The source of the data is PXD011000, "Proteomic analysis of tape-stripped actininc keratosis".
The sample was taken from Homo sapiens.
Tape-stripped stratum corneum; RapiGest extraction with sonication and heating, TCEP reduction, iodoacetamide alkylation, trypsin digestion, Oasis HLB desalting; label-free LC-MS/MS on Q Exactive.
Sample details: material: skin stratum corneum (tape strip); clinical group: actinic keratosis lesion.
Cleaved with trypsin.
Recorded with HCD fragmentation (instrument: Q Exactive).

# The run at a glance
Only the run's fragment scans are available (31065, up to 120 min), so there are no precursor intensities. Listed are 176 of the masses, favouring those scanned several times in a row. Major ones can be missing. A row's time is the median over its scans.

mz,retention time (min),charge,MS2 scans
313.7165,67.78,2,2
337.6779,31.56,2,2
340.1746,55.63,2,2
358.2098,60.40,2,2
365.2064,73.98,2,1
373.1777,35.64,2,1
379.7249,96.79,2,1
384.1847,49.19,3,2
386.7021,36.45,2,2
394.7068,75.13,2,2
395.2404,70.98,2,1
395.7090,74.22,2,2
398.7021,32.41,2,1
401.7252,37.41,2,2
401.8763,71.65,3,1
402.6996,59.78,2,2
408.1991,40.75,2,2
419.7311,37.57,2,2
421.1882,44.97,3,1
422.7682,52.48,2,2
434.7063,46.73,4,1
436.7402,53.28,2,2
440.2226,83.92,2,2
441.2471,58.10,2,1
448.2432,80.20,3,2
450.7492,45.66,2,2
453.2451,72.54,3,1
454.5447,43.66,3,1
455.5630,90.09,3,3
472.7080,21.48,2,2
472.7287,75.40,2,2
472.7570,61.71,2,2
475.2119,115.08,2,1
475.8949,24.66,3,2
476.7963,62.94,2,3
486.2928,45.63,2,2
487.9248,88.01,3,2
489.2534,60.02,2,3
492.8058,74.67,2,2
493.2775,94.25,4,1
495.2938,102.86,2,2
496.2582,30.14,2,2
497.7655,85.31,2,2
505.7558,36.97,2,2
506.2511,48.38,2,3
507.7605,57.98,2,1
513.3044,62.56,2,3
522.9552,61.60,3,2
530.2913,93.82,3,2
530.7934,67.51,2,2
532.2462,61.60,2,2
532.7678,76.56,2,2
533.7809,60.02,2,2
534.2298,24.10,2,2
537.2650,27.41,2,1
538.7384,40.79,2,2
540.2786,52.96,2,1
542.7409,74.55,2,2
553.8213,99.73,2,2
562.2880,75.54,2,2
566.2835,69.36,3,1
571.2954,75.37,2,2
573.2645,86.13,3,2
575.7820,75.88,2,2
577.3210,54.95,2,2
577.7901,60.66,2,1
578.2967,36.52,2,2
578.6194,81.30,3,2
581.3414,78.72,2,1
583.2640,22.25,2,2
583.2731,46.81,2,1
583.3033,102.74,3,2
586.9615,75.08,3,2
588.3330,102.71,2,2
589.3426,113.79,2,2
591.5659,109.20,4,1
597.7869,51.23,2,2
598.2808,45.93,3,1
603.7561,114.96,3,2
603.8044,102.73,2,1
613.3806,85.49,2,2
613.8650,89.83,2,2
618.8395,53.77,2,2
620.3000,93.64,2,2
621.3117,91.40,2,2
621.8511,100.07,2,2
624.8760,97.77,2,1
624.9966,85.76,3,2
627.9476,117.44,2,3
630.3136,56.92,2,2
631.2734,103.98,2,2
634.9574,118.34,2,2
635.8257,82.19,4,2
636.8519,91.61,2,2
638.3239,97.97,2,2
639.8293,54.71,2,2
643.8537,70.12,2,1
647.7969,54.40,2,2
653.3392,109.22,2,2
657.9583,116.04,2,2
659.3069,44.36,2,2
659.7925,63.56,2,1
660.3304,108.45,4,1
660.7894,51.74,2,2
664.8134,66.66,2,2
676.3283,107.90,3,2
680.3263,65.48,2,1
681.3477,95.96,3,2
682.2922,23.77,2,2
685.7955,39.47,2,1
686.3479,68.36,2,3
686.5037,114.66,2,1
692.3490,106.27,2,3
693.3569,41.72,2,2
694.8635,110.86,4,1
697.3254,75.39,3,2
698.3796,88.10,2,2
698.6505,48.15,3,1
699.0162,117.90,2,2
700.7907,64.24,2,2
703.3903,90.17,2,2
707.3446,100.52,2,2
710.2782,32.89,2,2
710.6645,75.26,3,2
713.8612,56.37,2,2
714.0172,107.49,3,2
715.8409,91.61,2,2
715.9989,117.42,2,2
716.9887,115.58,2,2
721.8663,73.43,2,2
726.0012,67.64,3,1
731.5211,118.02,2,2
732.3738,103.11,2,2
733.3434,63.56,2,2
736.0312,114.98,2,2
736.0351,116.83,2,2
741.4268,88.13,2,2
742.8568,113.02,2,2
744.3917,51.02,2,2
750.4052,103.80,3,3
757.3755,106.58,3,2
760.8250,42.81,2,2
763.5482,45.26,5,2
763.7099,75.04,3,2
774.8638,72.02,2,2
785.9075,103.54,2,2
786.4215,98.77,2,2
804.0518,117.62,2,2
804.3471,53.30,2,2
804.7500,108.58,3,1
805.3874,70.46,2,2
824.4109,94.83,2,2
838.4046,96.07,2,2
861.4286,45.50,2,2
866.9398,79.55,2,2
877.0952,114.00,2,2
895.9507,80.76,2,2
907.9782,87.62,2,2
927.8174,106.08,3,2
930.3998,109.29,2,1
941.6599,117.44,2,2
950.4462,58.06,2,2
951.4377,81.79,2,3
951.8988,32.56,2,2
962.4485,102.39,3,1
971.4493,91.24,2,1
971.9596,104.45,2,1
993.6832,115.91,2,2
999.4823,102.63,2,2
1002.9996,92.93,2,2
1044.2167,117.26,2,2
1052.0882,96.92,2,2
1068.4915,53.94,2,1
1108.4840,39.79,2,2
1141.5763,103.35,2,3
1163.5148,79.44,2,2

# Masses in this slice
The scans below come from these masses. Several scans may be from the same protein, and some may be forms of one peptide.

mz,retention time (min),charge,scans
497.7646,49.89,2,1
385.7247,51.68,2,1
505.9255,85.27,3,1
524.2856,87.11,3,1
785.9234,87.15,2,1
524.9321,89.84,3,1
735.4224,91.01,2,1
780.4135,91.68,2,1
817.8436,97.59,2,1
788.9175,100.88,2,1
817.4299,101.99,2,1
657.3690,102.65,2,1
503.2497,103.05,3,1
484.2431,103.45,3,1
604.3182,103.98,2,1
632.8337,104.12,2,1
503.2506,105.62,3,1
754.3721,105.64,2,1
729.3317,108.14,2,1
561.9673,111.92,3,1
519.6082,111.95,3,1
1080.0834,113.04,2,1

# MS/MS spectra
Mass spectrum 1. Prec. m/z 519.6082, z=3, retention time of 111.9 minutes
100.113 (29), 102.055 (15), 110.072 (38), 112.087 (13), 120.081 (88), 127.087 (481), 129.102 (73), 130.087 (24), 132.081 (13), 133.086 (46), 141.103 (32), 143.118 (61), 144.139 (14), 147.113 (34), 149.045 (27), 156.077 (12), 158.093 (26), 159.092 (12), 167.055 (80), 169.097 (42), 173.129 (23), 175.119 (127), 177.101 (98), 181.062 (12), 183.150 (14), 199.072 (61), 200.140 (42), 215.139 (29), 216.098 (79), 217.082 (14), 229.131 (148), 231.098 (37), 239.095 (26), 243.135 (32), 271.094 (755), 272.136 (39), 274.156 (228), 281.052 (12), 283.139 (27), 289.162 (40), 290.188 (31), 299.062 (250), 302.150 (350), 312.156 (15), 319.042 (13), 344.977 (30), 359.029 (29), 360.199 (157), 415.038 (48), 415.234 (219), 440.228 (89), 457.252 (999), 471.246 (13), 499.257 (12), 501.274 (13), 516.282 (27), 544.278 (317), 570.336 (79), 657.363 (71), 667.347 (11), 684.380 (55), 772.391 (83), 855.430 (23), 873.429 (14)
Peak assignments: 175.119: y1 | 289.162: y2 | 360.199: y3 | 457.252: y4 | 229.131: y4^2 | 570.336: y5 | 684.380: y6 | 302.150: b2 | 415.234: b3 | 544.278: b4 | 657.363: b5 | 772.391: b6 | 873.429: b7 | 158.093: y1-NH3 | 272.136: y2-NH3 | 440.228: y4-NH3 | 667.347: y6-NH3 | 855.430: b7-H2O | 127.087: a1 | 274.156: a2 | 516.282: a4 | 141.103: internal PA-CO | 169.097: internal PA | 199.072: internal DT-H2O | 215.139: internal LE-CO | 216.098: internal TN | 217.082: internal DT | 243.135: internal LE | 283.139: internal PAN | 471.246: internal LELD | 102.055: immonium E | 112.087: immonium R-NH3 | 120.081: immonium F
Possible sequences:
  (+57.02)-PFLELDTNLPANR [medium, 70%]
  other [very low, 30%]

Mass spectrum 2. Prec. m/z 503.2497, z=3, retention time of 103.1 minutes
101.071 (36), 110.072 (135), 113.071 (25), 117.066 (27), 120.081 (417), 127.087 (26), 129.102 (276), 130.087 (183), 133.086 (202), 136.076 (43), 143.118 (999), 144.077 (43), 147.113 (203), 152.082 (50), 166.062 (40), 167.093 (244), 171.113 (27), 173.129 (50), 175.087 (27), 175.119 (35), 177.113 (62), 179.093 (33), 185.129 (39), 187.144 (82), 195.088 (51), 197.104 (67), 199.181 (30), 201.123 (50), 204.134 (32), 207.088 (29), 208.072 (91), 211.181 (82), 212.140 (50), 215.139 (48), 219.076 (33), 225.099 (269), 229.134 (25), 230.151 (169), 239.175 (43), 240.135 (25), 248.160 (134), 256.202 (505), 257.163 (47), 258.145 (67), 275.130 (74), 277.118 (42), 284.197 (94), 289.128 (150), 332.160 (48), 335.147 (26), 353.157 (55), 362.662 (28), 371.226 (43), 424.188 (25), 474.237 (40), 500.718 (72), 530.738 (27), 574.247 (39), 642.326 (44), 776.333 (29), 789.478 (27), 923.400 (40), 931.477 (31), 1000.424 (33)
Peak assignments: 147.113: y1 | 248.160: y2 | 642.326: y10^2 | 474.237: y11^3 | 225.099: b2 | 289.128: b5^2 | 362.662: b6^2 | 1000.424: b8 | 500.718: b8^2 | 574.247: b9^2 | 129.102: y1-H2O | 130.087: y1-NH3 | 230.151: y2-H2O | 207.088: b2-H2O | 197.104: a2 | 335.147: internal SAH(+57.02)-H2O | 353.157: internal SAH(+57.02) | 424.188: internal FFE | 110.072: immonium H | 120.081: immonium F
Possible sequences:
  SHSAH(+57.02)FFEFLTK [medium, 70%]
  other [very low, 30%]

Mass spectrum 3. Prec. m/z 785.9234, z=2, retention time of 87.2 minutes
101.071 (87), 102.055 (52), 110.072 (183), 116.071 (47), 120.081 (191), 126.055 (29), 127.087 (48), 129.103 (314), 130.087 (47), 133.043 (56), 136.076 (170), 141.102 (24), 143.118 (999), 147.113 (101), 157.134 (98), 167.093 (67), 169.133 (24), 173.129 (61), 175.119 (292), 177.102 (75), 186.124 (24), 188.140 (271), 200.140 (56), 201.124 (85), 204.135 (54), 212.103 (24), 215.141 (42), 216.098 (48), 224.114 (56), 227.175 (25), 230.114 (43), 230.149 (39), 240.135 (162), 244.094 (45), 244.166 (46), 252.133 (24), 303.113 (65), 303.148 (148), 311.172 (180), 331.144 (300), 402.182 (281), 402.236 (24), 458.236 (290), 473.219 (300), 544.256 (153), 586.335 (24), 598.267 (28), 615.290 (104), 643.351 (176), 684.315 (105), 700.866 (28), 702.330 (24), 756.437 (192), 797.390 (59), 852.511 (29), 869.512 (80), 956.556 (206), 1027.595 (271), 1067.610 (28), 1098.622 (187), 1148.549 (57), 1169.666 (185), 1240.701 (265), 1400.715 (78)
Peak assignments: 175.119: y1 | 458.236: y4 | 586.335: y5 | 643.351: y6 | 756.437: y7 | 869.512: y8 | 956.556: y9 | 1027.595: y10 | 1098.622: y11 | 1169.666: y12 | 1240.701: y13 | 1400.715: y14 | 700.866: y14^2 | 331.144: b2 | 402.182: b3 | 473.219: b4 | 544.256: b5 | 615.290: b6 | 702.330: b7 | 852.511: y8-NH3 | 684.315: b7-H2O | 797.390: b8-H2O | 143.118: a1 | 303.148: a2 | 173.129: internal SI-CO | 186.124: internal GK | 201.124: internal SI | 212.103: internal AAS-H2O | 227.175: internal IL | 230.114: internal AAS | 303.113: internal C(+57.02)AA | 133.043: immonium C(cam)
Possible sequences:
  (+57.02)-LC(+57.02)AAAASILGKPADR [fairly high, 85%]
  other [very low, 15%]

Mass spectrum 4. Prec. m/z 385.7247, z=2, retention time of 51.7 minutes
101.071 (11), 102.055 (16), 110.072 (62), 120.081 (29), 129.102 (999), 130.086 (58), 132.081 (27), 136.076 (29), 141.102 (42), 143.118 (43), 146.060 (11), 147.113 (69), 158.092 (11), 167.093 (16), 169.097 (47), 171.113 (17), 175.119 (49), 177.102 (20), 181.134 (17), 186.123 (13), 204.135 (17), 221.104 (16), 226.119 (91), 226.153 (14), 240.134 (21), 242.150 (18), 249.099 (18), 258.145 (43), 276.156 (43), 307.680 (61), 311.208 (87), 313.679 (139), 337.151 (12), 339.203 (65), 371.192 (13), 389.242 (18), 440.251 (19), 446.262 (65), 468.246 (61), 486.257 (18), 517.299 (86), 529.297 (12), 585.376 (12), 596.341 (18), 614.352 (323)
Peak assignments: 147.113: y1 | 276.156: y2 | 389.242: y3 | 446.262: y4 | 517.299: y5 | 614.352: y6 | 307.680: y6^2 | 130.086: y1-NH3 | 258.145: y2-H2O | 596.341: y6-H2O | 129.102: a1 | 226.153: a2 | 141.102: internal PA-CO | 143.118: internal GL-CO | 169.097: internal PA | 171.113: internal GL | 226.119: internal PAG | 242.150: internal AGL | 339.203: internal PAGL | 371.192: internal AGLE | 468.246: internal PAGLE | 102.055: immonium E
Possible sequences:
  (+57.02)-VPAGLEK [fairly high, 90%]

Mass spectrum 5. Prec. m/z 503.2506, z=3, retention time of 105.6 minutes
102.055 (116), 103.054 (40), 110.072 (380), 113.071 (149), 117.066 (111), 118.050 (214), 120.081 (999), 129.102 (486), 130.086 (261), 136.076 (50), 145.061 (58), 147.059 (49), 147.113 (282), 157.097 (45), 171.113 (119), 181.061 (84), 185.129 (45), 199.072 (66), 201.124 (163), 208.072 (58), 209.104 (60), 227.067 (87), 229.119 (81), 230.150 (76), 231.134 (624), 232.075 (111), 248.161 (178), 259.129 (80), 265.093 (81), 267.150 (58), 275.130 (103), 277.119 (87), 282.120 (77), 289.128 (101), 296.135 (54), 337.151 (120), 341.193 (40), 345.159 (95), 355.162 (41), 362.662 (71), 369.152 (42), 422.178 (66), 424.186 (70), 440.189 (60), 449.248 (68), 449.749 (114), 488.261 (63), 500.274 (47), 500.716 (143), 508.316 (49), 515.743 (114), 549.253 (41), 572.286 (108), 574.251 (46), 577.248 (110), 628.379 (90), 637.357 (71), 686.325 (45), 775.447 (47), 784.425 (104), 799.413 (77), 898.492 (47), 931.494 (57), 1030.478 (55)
Peak assignments: 147.113: y1 | 248.161: y2 | 508.316: y4 | 637.357: y5 | 784.425: y6 | 931.494: y7 | 145.061: b1 | 282.120: b2 | 369.152: b3 | 440.189: b4 | 577.248: b5 | 289.128: b5^2 | 362.662: b6^2 | 500.716: b8^2 | 574.251: b9^2 | 129.102: y1-H2O | 130.086: y1-NH3 | 230.150: y2-H2O | 231.134: y2-NH3 | 422.178: b4-H2O | 117.066: a1 | 549.253: a5 | 209.104: internal AH | 277.119: internal FE | 296.135: internal HSA | 424.186: internal FFE | 102.055: immonium E | 110.072: immonium H | 120.081: immonium F
Possible sequences:
  (+57.02)-SHSAHFFEFLTK [medium, 65%]
  SH(+57.02)SAHFFEFLTK [very low, 20%]
  other [very low, 15%]
Too few site-determining ions to place the modification firmly.

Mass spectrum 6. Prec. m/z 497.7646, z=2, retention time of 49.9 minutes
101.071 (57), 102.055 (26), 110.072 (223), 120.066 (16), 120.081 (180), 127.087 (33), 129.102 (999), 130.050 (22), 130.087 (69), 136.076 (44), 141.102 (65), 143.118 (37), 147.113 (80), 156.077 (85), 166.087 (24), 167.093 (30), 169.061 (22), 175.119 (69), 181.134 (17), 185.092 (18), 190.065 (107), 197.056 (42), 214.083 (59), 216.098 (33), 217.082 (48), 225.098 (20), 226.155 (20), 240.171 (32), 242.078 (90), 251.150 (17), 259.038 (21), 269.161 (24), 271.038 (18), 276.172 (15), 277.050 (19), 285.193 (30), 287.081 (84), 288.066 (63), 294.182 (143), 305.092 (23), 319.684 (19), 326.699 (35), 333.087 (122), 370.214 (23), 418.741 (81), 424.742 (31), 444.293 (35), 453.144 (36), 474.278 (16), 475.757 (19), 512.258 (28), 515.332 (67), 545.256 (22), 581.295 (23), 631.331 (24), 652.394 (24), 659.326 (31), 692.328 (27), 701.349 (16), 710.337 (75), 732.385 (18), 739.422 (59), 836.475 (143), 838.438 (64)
Peak assignments: 147.113: y1 | 294.182: y2 | 581.295: y5 | 710.337: y6 | 838.438: y7 | 285.193: b2 | 701.349: b6 | 130.087: y1-NH3 | 276.172: y2-H2O | 692.328: y6-H2O | 129.102: a1 | 102.055: immonium E | 120.081: immonium F
Possible sequences:
  (+57.02)-VKETADFK [fairly high, 90%]

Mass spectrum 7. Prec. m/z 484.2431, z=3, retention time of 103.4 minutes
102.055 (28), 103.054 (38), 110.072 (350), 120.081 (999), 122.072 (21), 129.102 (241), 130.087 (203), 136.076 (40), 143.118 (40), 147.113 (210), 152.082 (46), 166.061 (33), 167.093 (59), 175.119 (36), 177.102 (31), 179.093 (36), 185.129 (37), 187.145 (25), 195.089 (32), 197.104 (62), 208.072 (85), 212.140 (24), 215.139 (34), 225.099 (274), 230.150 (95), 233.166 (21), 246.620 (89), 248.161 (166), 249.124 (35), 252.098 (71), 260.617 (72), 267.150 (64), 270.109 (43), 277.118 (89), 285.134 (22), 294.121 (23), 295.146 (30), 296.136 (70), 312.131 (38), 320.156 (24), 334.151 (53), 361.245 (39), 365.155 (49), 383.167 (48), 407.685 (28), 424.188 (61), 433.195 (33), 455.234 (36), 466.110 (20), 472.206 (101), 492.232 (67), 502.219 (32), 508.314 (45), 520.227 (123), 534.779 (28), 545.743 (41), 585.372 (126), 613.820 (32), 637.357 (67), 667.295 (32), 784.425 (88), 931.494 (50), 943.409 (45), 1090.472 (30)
Peak assignments: 147.113: y1 | 248.161: y2 | 361.245: y3 | 508.314: y4 | 637.357: y5 | 784.425: y6 | 931.494: y7 | 534.779: y8^2 | 613.820: y10^2 | 455.234: y11^3 | 225.099: b2 | 312.131: b3 | 383.167: b4 | 520.227: b5 | 260.617: b5^2 | 667.295: b6 | 334.151: b6^2 | 407.685: b7^2 | 943.409: b8 | 472.206: b8^2 | 1090.472: b9 | 545.743: b9^2 | 129.102: y1-H2O | 130.087: y1-NH3 | 230.150: y2-H2O | 294.121: b3-H2O | 365.155: b4-H2O | 502.219: b5-H2O | 197.104: a2 | 492.232: a5 | 187.145: internal LT-CO | 215.139: internal LT | 249.124: internal FE-CO | 267.150: internal FF-CO | 277.118: internal FE | 285.134: internal HF | 295.146: internal FF | 296.136: internal HSA | 424.188: internal FFE | 433.195: internal HSAH | 102.055: immonium E | 110.072: immonium H | 120.081: immonium F
Possible sequences:
  SHSAHFFEFLTK [high, 99%]

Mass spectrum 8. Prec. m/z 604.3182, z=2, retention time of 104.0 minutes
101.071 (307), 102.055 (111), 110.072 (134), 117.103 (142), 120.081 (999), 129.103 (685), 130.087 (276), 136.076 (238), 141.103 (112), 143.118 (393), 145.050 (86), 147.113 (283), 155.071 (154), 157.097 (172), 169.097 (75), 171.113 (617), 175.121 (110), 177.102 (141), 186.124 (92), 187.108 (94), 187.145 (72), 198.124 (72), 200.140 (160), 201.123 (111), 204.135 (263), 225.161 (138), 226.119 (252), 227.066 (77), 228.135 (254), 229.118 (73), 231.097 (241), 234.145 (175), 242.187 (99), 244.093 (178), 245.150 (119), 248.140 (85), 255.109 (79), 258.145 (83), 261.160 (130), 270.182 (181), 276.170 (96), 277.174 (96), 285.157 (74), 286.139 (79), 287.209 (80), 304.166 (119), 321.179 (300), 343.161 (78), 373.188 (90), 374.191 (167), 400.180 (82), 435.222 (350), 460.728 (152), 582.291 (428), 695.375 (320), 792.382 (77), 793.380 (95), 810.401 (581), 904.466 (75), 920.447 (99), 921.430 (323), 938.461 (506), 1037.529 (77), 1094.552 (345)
Peak assignments: 147.113: y1 | 234.145: y2 | 321.179: y3 | 435.222: y4 | 582.291: y5 | 695.375: y6 | 810.401: y7 | 938.461: y8 | 1037.529: y9 | 1094.552: y10 | 171.113: b2 | 270.182: b3 | 129.103: y1-H2O | 130.087: y1-NH3 | 793.380: y7-NH3 | 920.447: y8-H2O | 921.430: y8-NH3 | 460.728: y8-H2O^2 | 143.118: a2 | 242.187: a3 | 157.097: internal GV | 200.140: internal VQ-CO | 201.123: internal DL-CO | 228.135: internal VQ | 229.118: internal DL | 244.093: internal QD | 261.160: internal LF | 285.157: internal GVQ | 343.161: internal VQD | 101.071: immonium Q | 120.081: immonium F
Possible sequences:
  LGVQDLFNSSK [high, 99%]

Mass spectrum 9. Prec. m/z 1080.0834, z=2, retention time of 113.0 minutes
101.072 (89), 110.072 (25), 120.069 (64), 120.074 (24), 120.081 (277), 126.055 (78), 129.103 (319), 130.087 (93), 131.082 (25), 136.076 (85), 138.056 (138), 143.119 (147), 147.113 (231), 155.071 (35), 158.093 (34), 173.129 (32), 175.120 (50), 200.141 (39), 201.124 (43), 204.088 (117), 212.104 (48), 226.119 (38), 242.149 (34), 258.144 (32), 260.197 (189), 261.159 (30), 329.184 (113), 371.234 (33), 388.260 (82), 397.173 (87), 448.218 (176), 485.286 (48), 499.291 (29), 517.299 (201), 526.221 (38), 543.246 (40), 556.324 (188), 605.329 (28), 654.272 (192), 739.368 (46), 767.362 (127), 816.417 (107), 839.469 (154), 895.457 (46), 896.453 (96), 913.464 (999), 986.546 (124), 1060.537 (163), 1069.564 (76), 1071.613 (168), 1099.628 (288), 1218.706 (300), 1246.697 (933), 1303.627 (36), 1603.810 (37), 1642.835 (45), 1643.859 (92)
Peak assignments: 147.113: y1 | 260.197: y2 | 388.260: y3 | 517.299: y4 | 816.417: y7 | 913.464: y8 | 1060.537: y9 | 1603.810: y14 | 485.286: b4 | 556.324: b5 | 839.469: b8 | 986.546: b9 | 1099.628: b10 | 1246.697: b11 | 1642.835: b15 | 129.103: y1-H2O | 130.087: y1-NH3 | 371.234: y3-NH3 | 499.291: y4-H2O | 895.457: y8-H2O | 896.453: y8-NH3 | 1218.706: a11 | 173.129: internal TV-CO | 201.124: internal TV | 242.149: internal QL | 261.159: internal FI | 397.173: internal PPSD | 654.272: internal PPSDEQ | 101.072: immonium Q | 120.081: immonium F
Possible sequences:
  (+57.02)-RTVAAPSVFIFPPSDEQLK [low, 55%]
  other [low, 45%]

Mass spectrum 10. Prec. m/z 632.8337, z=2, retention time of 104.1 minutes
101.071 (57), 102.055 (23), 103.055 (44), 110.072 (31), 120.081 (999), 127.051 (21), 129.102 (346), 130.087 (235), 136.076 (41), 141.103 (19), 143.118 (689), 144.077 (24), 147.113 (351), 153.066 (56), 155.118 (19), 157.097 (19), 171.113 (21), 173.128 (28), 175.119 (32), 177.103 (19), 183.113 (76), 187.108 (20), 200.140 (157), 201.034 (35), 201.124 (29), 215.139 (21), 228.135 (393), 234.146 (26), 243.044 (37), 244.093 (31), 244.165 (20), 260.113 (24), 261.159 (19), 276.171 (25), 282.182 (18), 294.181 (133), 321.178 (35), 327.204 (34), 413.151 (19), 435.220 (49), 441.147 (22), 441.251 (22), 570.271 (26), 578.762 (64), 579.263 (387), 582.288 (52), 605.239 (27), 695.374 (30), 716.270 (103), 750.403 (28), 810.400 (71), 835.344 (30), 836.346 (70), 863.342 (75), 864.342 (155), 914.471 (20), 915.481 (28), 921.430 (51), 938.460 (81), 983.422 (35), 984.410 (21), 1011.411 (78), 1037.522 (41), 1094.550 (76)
Against scan 8, this peptide measures about 57.03 Da heavier. The peaks in common include scan 8's y3, y4, y5, y6, y7, y8, y9 and y10. Shifted by that mass: that scan's b3 to 327.204.
Peak assignments: 147.113: y1 | 234.146: y2 | 321.178: y3 | 435.220: y4 | 582.288: y5 | 695.374: y6 | 810.400: y7 | 938.460: y8 | 1037.522: y9 | 1094.550: y10 | 171.113: b1 | 228.135: b2 | 327.204: b3 | 129.102: y1-H2O | 130.087: y1-NH3 | 921.430: y8-NH3 | 143.118: a1 | 200.140: a2 | 157.097: internal GV | 244.093: internal QD | 261.159: internal LF | 101.071: immonium Q | 120.081: immonium F
Possible sequences:
  (+57.02)-LGVQDLFNSSK [fairly high, 90%]

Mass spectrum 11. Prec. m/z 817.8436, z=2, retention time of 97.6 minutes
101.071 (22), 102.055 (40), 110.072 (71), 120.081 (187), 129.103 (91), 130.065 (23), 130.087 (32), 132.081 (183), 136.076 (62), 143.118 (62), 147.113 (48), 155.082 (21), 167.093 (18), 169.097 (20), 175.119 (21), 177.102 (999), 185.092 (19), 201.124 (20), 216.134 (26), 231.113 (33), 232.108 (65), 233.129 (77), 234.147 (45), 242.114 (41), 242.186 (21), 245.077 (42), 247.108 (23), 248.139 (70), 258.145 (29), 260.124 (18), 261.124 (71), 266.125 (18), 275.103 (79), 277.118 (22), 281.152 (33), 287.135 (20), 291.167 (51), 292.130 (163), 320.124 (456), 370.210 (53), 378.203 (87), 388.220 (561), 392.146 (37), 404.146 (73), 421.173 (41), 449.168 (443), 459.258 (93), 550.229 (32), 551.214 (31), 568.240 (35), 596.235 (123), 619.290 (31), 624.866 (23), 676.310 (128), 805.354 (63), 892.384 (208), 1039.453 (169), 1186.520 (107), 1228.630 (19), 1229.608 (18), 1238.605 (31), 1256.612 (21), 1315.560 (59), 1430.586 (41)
Peak assignments: -
Possible sequences: no confident match

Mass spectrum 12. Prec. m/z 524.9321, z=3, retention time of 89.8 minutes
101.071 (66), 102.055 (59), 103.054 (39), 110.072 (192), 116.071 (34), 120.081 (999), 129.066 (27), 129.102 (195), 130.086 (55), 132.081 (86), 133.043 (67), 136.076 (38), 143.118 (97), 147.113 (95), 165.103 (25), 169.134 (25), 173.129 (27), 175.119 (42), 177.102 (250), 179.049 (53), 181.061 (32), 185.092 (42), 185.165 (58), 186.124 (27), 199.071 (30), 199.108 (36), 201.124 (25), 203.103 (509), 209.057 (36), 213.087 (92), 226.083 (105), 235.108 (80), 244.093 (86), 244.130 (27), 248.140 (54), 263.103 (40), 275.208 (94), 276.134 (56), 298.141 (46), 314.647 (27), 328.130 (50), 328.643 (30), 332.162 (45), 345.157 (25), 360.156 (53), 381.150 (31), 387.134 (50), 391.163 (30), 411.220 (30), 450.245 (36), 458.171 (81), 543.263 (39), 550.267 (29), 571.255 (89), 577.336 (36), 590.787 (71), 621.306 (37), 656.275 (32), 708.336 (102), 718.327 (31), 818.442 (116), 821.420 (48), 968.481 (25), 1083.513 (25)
Peak assignments: 147.113: y1 | 577.336: y5 | 818.442: y8 | 276.134: b2 | 391.163: b3 | 656.275: b5 | 328.643: b5^2 | 129.102: y1-H2O | 130.086: y1-NH3 | 177.102: a1 | 248.140: a2 | 332.162: internal SPF | 381.150: internal DQH | 101.071: immonium Q | 110.072: immonium H | 120.081: immonium F
Possible sequences:
  (+57.02)-FADQHVPGSPFSVK [very low, 35%]
  other [medium, 65%]

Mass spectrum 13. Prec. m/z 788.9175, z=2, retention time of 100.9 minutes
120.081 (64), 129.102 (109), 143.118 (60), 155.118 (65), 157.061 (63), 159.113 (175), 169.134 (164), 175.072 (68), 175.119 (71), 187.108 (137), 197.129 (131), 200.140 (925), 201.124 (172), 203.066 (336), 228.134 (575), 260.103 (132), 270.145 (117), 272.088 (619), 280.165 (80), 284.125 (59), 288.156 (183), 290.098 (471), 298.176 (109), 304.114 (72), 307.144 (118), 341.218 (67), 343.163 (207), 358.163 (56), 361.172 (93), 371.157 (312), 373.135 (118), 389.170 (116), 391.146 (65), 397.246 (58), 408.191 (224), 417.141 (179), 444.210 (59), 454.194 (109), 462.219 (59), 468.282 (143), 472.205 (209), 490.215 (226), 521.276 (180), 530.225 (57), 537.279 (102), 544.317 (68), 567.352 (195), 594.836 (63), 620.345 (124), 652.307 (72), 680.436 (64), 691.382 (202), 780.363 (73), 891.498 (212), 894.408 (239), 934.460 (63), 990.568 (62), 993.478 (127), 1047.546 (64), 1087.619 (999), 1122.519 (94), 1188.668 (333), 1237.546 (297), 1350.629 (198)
Peak assignments: 307.144: y2 | 408.191: y3 | 521.276: y4 | 620.345: y5 | 691.382: y6 | 891.498: y8 | 990.568: y9 | 1087.619: y10 | 544.317: y10^2 | 1188.668: y11 | 594.836: y11^2 | 203.066: b2 | 290.098: b3 | 389.170: b4 | 490.215: b5 | 129.102: y1-H2O | 272.088: b3-H2O | 371.157: b4-H2O | 472.205: b5-H2O | 175.072: a2 | 361.172: a4 | 462.219: a5 | 159.113: internal SV-CO | 169.134: internal PV-CO | 187.108: internal SV | 197.129: internal PV | 201.124: internal VT | 270.145: internal SVT-H2O | 280.165: internal VTP-H2O | 288.156: internal SVT | 298.176: internal VTP | 397.246: internal VTPV | 468.282: internal PVTVA | 567.352: internal PVTVAV
Possible sequences:
  SDSVTPVTVAVITC(+57.02)K [high, 99%]

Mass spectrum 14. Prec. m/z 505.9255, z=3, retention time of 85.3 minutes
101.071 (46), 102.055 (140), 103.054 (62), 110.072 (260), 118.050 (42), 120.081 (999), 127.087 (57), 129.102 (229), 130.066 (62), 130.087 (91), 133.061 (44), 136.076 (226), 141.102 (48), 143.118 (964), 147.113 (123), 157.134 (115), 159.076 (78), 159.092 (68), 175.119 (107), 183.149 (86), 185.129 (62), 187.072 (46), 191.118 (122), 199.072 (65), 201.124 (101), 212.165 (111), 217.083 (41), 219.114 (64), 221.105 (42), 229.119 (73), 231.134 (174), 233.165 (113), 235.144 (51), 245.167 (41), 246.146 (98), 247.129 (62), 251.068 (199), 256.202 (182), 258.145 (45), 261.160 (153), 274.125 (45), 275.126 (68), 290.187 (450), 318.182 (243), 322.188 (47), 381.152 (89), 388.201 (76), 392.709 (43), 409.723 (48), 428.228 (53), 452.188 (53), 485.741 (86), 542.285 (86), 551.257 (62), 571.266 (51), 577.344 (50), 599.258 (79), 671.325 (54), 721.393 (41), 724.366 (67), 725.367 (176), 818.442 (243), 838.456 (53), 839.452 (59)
Peak assignments: 147.113: y1 | 577.344: y5 | 721.393: y7 | 818.442: y8 | 409.723: y8^2 | 219.114: b2 | 599.258: b5 | 129.102: y1-H2O | 130.087: y1-NH3 | 191.118: a2 | 571.266: a5 | 381.152: internal DQH | 452.188: internal ADQH | 101.071: immonium Q | 110.072: immonium H | 120.081: immonium F
Possible sequences:
  FADQHVPGSPFSVK [fairly high, 90%]

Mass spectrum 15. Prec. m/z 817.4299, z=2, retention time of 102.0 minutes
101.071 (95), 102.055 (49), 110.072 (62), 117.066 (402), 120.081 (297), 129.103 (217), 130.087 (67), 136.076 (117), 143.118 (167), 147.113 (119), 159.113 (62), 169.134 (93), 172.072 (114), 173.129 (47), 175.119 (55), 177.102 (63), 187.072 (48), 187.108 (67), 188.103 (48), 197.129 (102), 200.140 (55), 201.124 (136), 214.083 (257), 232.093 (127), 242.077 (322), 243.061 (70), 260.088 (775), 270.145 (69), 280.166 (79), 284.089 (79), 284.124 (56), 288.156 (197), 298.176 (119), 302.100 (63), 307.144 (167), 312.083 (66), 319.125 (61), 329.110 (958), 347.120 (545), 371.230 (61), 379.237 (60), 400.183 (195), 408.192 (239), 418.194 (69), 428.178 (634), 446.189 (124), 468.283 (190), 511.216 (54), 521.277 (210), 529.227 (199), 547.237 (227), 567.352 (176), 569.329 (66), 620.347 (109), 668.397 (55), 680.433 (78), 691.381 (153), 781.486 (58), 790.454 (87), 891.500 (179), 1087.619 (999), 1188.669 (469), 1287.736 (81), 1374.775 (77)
Compared with scan 13, the neutral mass is about 57.02 Da heavier. Recurring here: that scan's y2, y3, y4, y5, y6, y8, y10 and y11. Moved by the same mass: scan 13's b2 to 260.088, b3 to 347.120, b4 to 446.189, b5 to 547.237.
Peak assignments: 147.113: y1 | 307.144: y2 | 408.192: y3 | 521.277: y4 | 620.347: y5 | 691.381: y6 | 790.454: y7 | 891.500: y8 | 1087.619: y10 | 1188.669: y11 | 1287.736: y12 | 1374.775: y13 | 260.088: b2 | 347.120: b3 | 446.189: b4 | 547.237: b5 | 129.103: y1-H2O | 130.087: y1-NH3 | 242.077: b2-H2O | 329.110: b3-H2O | 428.178: b4-H2O | 529.227: b5-H2O | 117.066: a1 | 232.093: a2 | 319.125: a3 | 418.194: a4 | 159.113: internal SV-CO | 169.134: internal PV-CO | 173.129: internal VT-CO | 187.108: internal SV | 197.129: internal PV | 201.124: internal VT | 270.145: internal SVT-H2O | 280.166: internal VTP-H2O | 288.156: internal SVT | 298.176: internal VTP | 371.230: internal VTVA | 468.283: internal PVTVA | 567.352: internal PVTVAV
Possible sequences:
  (+57.02)-SDSVTPVTVAVITC(+57.02)K [medium, 75%]
  other [very low, 25%]

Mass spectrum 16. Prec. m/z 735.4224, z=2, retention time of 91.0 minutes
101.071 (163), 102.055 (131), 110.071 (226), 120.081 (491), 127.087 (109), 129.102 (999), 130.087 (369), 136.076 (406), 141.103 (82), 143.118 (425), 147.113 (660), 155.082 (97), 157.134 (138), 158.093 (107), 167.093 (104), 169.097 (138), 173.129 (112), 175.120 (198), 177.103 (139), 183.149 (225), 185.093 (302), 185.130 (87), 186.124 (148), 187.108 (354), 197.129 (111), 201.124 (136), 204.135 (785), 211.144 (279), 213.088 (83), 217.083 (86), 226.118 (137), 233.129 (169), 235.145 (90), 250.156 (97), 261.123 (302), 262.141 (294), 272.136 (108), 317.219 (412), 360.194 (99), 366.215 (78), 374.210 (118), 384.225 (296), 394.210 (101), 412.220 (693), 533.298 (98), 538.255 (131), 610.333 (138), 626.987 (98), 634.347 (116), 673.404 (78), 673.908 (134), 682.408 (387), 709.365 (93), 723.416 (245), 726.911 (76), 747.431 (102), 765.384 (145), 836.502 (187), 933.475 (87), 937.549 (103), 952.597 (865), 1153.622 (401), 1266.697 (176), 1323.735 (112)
Peak assignments: 147.113: y1 | 204.135: y2 | 317.219: y3 | 533.298: y5 | 634.347: y6 | 747.431: y7 | 272.136: b2 | 610.333: b5 | 723.416: b6 | 836.502: b7 | 937.549: b8 | 1153.622: b10 | 1266.697: b11 | 1323.735: b12 | 129.102: y1-H2O | 130.087: y1-NH3 | 186.124: y2-H2O | 187.108: y2-NH3 | 726.911: parent-NH3^2 | 101.071: immonium Q | 102.055: immonium E
Possible sequences:
  RDQPIILTSELGK [high, 99%]

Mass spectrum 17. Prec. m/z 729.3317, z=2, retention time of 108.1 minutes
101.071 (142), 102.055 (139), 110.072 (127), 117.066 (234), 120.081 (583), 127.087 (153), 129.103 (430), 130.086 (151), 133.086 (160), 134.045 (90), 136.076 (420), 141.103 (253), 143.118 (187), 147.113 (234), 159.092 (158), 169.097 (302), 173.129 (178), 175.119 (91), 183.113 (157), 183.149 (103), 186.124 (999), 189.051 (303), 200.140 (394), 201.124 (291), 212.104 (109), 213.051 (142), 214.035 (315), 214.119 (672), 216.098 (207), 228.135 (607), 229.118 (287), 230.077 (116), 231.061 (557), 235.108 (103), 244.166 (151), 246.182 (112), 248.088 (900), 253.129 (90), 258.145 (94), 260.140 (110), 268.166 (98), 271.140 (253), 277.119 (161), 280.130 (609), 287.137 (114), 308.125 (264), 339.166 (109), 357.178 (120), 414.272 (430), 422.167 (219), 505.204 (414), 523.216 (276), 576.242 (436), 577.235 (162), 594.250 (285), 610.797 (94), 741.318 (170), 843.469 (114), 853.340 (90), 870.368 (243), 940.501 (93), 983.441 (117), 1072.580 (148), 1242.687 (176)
Peak assignments: 134.045: y1 | 248.088: y2 | 308.125: b2 | 422.167: b3 | 523.216: b4 | 594.250: b5 | 741.318: b6 | 870.368: b7 | 983.441: b8 | 230.077: y2-H2O | 231.061: y2-NH3 | 505.204: b4-H2O | 576.242: b5-H2O | 853.340: b7-NH3 | 117.066: a1 | 280.130: a2 | 287.137: internal NTA | 339.166: internal ELN-H2O | 357.178: internal ELN | 102.055: immonium E | 120.081: immonium F | 136.076: immonium Y
Possible sequences:
  (+57.02)-SYNTAFELNIND [medium, 70%]
  other [very low, 30%]

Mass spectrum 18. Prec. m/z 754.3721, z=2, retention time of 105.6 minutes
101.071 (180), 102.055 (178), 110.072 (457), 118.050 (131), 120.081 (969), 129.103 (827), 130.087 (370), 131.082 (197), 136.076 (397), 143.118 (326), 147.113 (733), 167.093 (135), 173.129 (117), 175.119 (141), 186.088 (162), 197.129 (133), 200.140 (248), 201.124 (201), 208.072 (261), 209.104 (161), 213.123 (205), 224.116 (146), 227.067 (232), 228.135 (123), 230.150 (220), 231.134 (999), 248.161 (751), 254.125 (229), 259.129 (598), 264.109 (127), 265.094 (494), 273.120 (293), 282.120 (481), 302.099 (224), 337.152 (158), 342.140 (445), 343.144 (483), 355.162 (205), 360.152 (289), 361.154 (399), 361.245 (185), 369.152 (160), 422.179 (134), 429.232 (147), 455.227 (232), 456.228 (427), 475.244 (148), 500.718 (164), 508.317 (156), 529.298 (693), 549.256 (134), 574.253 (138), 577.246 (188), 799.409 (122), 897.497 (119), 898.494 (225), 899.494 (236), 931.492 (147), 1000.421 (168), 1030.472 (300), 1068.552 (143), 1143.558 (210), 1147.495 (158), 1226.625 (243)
Peak assignments: 147.113: y1 | 248.161: y2 | 361.245: y3 | 508.317: y4 | 931.492: y7 | 1068.552: y8 | 1226.625: y10 | 282.120: b2 | 369.152: b3 | 577.246: b5 | 1000.421: b8 | 500.718: b8^2 | 1147.495: b9 | 574.253: b9^2 | 129.103: y1-H2O | 130.087: y1-NH3 | 230.150: y2-H2O | 231.134: y2-NH3 | 264.109: b2-H2O | 422.179: b4-H2O | 254.125: a2 | 549.256: a5 | 102.055: immonium E | 110.072: immonium H | 120.081: immonium F
Possible sequences:
  (+57.02)-SHSAHFFEFLTK [low, 45%]
  SH(+57.02)SAHFFEFLTK [very low, 25%]
  other [very low, 30%]
Too few site-determining ions to place the modification firmly.

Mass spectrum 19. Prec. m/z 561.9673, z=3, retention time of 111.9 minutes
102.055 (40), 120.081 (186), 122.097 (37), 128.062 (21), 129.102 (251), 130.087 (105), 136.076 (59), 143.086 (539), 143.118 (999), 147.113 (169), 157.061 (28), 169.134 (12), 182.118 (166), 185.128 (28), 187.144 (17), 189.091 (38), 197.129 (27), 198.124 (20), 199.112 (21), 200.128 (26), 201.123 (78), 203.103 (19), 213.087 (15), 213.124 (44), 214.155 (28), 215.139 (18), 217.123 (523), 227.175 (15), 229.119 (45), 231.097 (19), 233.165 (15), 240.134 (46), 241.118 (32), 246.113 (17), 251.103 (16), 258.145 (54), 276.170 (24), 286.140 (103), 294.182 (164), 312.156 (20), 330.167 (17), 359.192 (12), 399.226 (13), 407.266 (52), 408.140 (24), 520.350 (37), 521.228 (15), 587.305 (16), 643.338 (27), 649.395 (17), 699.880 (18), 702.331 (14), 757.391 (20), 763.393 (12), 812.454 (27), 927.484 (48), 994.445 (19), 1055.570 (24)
Peak assignments: 147.113: y1 | 294.182: y2 | 407.266: y3 | 520.350: y4 | 649.395: y5 | 812.454: y6 | 927.484: y7 | 1055.570: y8 | 643.338: y10^2 | 699.880: y11^2 | 757.391: y12^2 | 286.140: b2 | 399.226: b3 | 129.102: y1-H2O | 130.087: y1-NH3 | 276.170: y2-H2O | 143.118: a1 | 258.145: a2 | 187.144: internal LT-CO | 197.129: internal LT-H2O | 201.123: internal DL-CO | 203.103: internal TE-CO | 213.087: internal TE-H2O | 215.139: internal LT | 227.175: internal IL | 229.119: internal DL | 231.097: internal TE | 312.156: internal DLT-H2O | 330.167: internal DLT | 359.192: internal TEK | 408.140: internal DYE | 521.228: internal DYEI | 102.055: immonium E | 120.081: immonium F | 136.076: immonium Y
Possible sequences:
  (+57.02)-LDLTEKDYEILFK [fairly high, 85%]
  other [very low, 15%]

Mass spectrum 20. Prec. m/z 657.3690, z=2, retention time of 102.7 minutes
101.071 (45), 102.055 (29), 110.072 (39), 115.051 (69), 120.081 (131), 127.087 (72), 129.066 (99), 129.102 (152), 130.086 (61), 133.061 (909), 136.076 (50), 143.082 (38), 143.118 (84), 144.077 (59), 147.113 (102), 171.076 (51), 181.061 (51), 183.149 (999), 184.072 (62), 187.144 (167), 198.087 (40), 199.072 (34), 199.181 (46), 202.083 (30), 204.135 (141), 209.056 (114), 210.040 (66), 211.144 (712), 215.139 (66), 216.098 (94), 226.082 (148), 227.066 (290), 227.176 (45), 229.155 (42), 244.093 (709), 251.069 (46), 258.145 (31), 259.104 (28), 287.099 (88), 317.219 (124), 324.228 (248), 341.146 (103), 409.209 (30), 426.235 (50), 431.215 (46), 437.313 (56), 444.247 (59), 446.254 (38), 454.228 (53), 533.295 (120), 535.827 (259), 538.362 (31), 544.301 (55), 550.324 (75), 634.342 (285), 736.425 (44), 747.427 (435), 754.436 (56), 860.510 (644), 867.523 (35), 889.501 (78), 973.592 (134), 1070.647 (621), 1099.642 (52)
Compared with scan 16, the neutral mass is about 156.11 Da lighter. Shared peaks include that scan's y1, y2, y3, y5, y6 and y7. Shifted by that mass: scan 16's b5 to 454.228 (b4 here).
Peak assignments: 147.113: y1 | 204.135: y2 | 317.219: y3 | 533.295: y5 | 634.342: y6 | 747.427: y7 | 860.510: y8 | 973.592: y9 | 1070.647: y10 | 535.827: y10^2 | 244.093: b2 | 341.146: b3 | 454.228: b4 | 129.102: y1-H2O | 130.086: y1-NH3 | 226.082: b2-H2O | 227.066: b2-NH3 | 216.098: a2 | 426.235: a4 | 183.149: internal PI-CO | 187.144: internal LT-CO | 199.181: internal II-CO | 211.144: internal PI | 215.139: internal LT | 227.176: internal II | 324.228: internal PII | 431.215: internal LTSE | 437.313: internal PIIL | 538.362: internal PIILT | 101.071: immonium Q | 102.055: immonium E
Possible sequences:
  DQPIILTSELGK [high, 99%]

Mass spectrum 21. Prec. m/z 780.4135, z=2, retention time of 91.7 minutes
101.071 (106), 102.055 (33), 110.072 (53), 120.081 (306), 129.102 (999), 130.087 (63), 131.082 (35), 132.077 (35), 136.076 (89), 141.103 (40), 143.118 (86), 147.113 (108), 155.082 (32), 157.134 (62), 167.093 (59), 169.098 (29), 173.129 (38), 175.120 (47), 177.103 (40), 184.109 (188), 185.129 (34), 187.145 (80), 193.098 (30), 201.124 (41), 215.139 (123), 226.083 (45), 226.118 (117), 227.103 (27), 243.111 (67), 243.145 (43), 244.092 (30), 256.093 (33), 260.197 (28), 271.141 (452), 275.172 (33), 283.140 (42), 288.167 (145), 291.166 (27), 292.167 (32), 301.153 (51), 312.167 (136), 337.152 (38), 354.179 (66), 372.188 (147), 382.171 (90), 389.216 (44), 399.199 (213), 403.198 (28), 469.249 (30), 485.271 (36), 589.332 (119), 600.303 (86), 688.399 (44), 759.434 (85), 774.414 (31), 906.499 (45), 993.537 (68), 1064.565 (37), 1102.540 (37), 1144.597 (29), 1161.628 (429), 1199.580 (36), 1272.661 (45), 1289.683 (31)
Peak assignments: 147.113: y1 | 275.172: y3 | 389.216: y4 | 589.332: y6 | 688.399: y7 | 759.434: y8 | 906.499: y9 | 993.537: y10 | 1064.565: y11 | 1161.628: y12 | 1289.683: y13 | 271.141: b2 | 399.199: b3 | 130.087: y1-NH3 | 201.124: y2-NH3 | 372.188: y4-NH3 | 485.271: y5-NH3 | 1144.597: y12-NH3 | 1272.661: y13-NH3 | 382.171: b3-NH3 | 129.102: a1 | 243.145: a2 | 141.103: internal PA-CO | 169.098: internal PA | 226.118: internal QP | 243.111: internal NQ | 403.198: internal PASF | 101.071: immonium Q | 120.081: immonium F
Possible sequences:
  (+57.02)-VNQPASFAVSLNGAK [medium, 70%]
  other [very low, 30%]

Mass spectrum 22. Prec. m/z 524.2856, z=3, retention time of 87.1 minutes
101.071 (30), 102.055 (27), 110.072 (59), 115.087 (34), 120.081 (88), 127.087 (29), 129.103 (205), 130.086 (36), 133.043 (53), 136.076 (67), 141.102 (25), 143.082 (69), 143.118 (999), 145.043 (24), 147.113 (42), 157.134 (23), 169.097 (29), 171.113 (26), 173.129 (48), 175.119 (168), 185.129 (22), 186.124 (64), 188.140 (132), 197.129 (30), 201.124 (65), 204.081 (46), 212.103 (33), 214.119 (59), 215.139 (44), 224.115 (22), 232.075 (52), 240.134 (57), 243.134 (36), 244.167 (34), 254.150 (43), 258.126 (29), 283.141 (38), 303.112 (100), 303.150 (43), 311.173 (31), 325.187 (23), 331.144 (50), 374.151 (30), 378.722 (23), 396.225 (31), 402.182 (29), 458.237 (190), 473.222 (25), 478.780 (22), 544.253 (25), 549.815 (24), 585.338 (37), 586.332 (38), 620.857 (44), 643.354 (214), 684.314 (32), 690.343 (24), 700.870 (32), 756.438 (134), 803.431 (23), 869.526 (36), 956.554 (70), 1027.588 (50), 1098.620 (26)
Same neutral mass as scan 3, at another charge and at about the same time. The peaks in common include scan 3's y5, y6, y7, y8, y9, y10, y11 and y14^2.
Peak assignments: 175.119: y1 | 458.237: y4 | 586.332: y5 | 643.354: y6 | 756.438: y7 | 378.722: y7^2 | 869.526: y8 | 956.554: y9 | 478.780: y9^2 | 1027.588: y10 | 1098.620: y11 | 549.815: y11^2 | 585.338: y12^2 | 620.857: y13^2 | 700.870: y14^2 | 171.113: b1 | 331.144: b2 | 402.182: b3 | 473.222: b4 | 544.253: b5 | 684.314: b7-H2O | 143.118: a1 | 303.150: a2 | 115.087: internal AA-CO | 141.102: internal PA-CO | 143.082: internal AA | 169.097: internal PA | 173.129: internal SI-CO | 186.124: internal GK | 201.124: internal SI | 204.081: internal C(+57.02)A-CO | 214.119: internal AAA | 232.075: internal C(+57.02)A | 303.112: internal C(+57.02)AA | 374.151: internal C(+57.02)AAA | 133.043: immonium C(cam)
Possible sequences:
  (+57.02)-LC(+57.02)AAAASILGKPADR [fairly high, 85%]
  other [very low, 15%]

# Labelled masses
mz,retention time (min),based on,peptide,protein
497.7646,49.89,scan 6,(+57.02)-VKETADFK,FLNA
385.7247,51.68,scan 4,(+57.02)-VPAGLEK,DDT (or a close relative)
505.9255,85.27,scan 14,FADQHVPGSPFSVK,FLNA
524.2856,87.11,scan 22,(+57.02)-LC(+57.02)AAAASILGKPADR,DDT (or a close relative)
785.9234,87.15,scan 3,(+57.02)-LC(+57.02)AAAASILGKPADR,DDT (or a close relative)
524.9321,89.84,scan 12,(+57.02)-FADQHVPGSPFSVK (only a guess),"FLNA, if the peptide is right"
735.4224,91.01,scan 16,RDQPIILTSELGK,IL36G
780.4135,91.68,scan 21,(+57.02)-VNQPASFAVSLNGAK (uncertain),"FLNA, if the peptide is right"
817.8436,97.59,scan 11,unlabelled,-
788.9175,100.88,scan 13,SDSVTPVTVAVITC(+57.02)K,IL36G
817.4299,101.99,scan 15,(+57.02)-SDSVTPVTVAVITC(+57.02)K (uncertain),"IL36G, if the peptide is right"
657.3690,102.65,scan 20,DQPIILTSELGK,IL36G
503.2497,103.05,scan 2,SHSAH(+57.02)FFEFLTK (uncertain),"DDT (or a close relative), if the peptide is right"
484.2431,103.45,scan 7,SHSAHFFEFLTK,DDT (or a close relative)
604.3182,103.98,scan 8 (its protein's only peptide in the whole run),LGVQDLFNSSK,SERPINB1 (rests on one peptide)
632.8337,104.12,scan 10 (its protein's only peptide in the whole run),(+57.02)-LGVQDLFNSSK,SERPINB1 (rests on one peptide)
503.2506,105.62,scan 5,(+57.02)-SHSAHFFEFLTK (site uncertain),DDT (or a close relative)
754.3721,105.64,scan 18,(+57.02)-SHSAHFFEFLTK (only a guess),"DDT (or a close relative), if the peptide is right"
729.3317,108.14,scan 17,(+57.02)-SYNTAFELNIND (uncertain),"IL36G, if the peptide is right"
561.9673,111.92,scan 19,(+57.02)-LDLTEKDYEILFK,GGH
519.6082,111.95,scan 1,(+57.02)-PFLELDTNLPANR (uncertain),"DDT (or a close relative), if the peptide is right"
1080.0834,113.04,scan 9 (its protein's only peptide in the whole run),(+57.02)-RTVAAPSVFIFPPSDEQLK (uncertain),"IGKC, if the peptide is right (rests on one peptide)"

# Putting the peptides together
- Scans 3, 4, 5, 7 and 22: 3 peptides of D-dopachrome decarboxylase (DDT, P30046). These scans cover residues 15-21, 23-37 and 76-87 of its 118 residues. Each could also come from a close relative. Scans 1, 2 and 18 may belong here too.
- Scans 6 and 14: 2 peptides of Filamin-A (FLNA, P21333). These scans cover residues 497-504 and 2120-2133 of its 2647 residues. Scans 12 and 21 may belong here too.
- Scans 13, 16 and 20: 3 peptides of Interleukin-36 gamma (IL36G, Q9NZH8). These scans cover residues 48-62 and 145-157 of its 169 residues. Scans 15 and 17 may belong here too.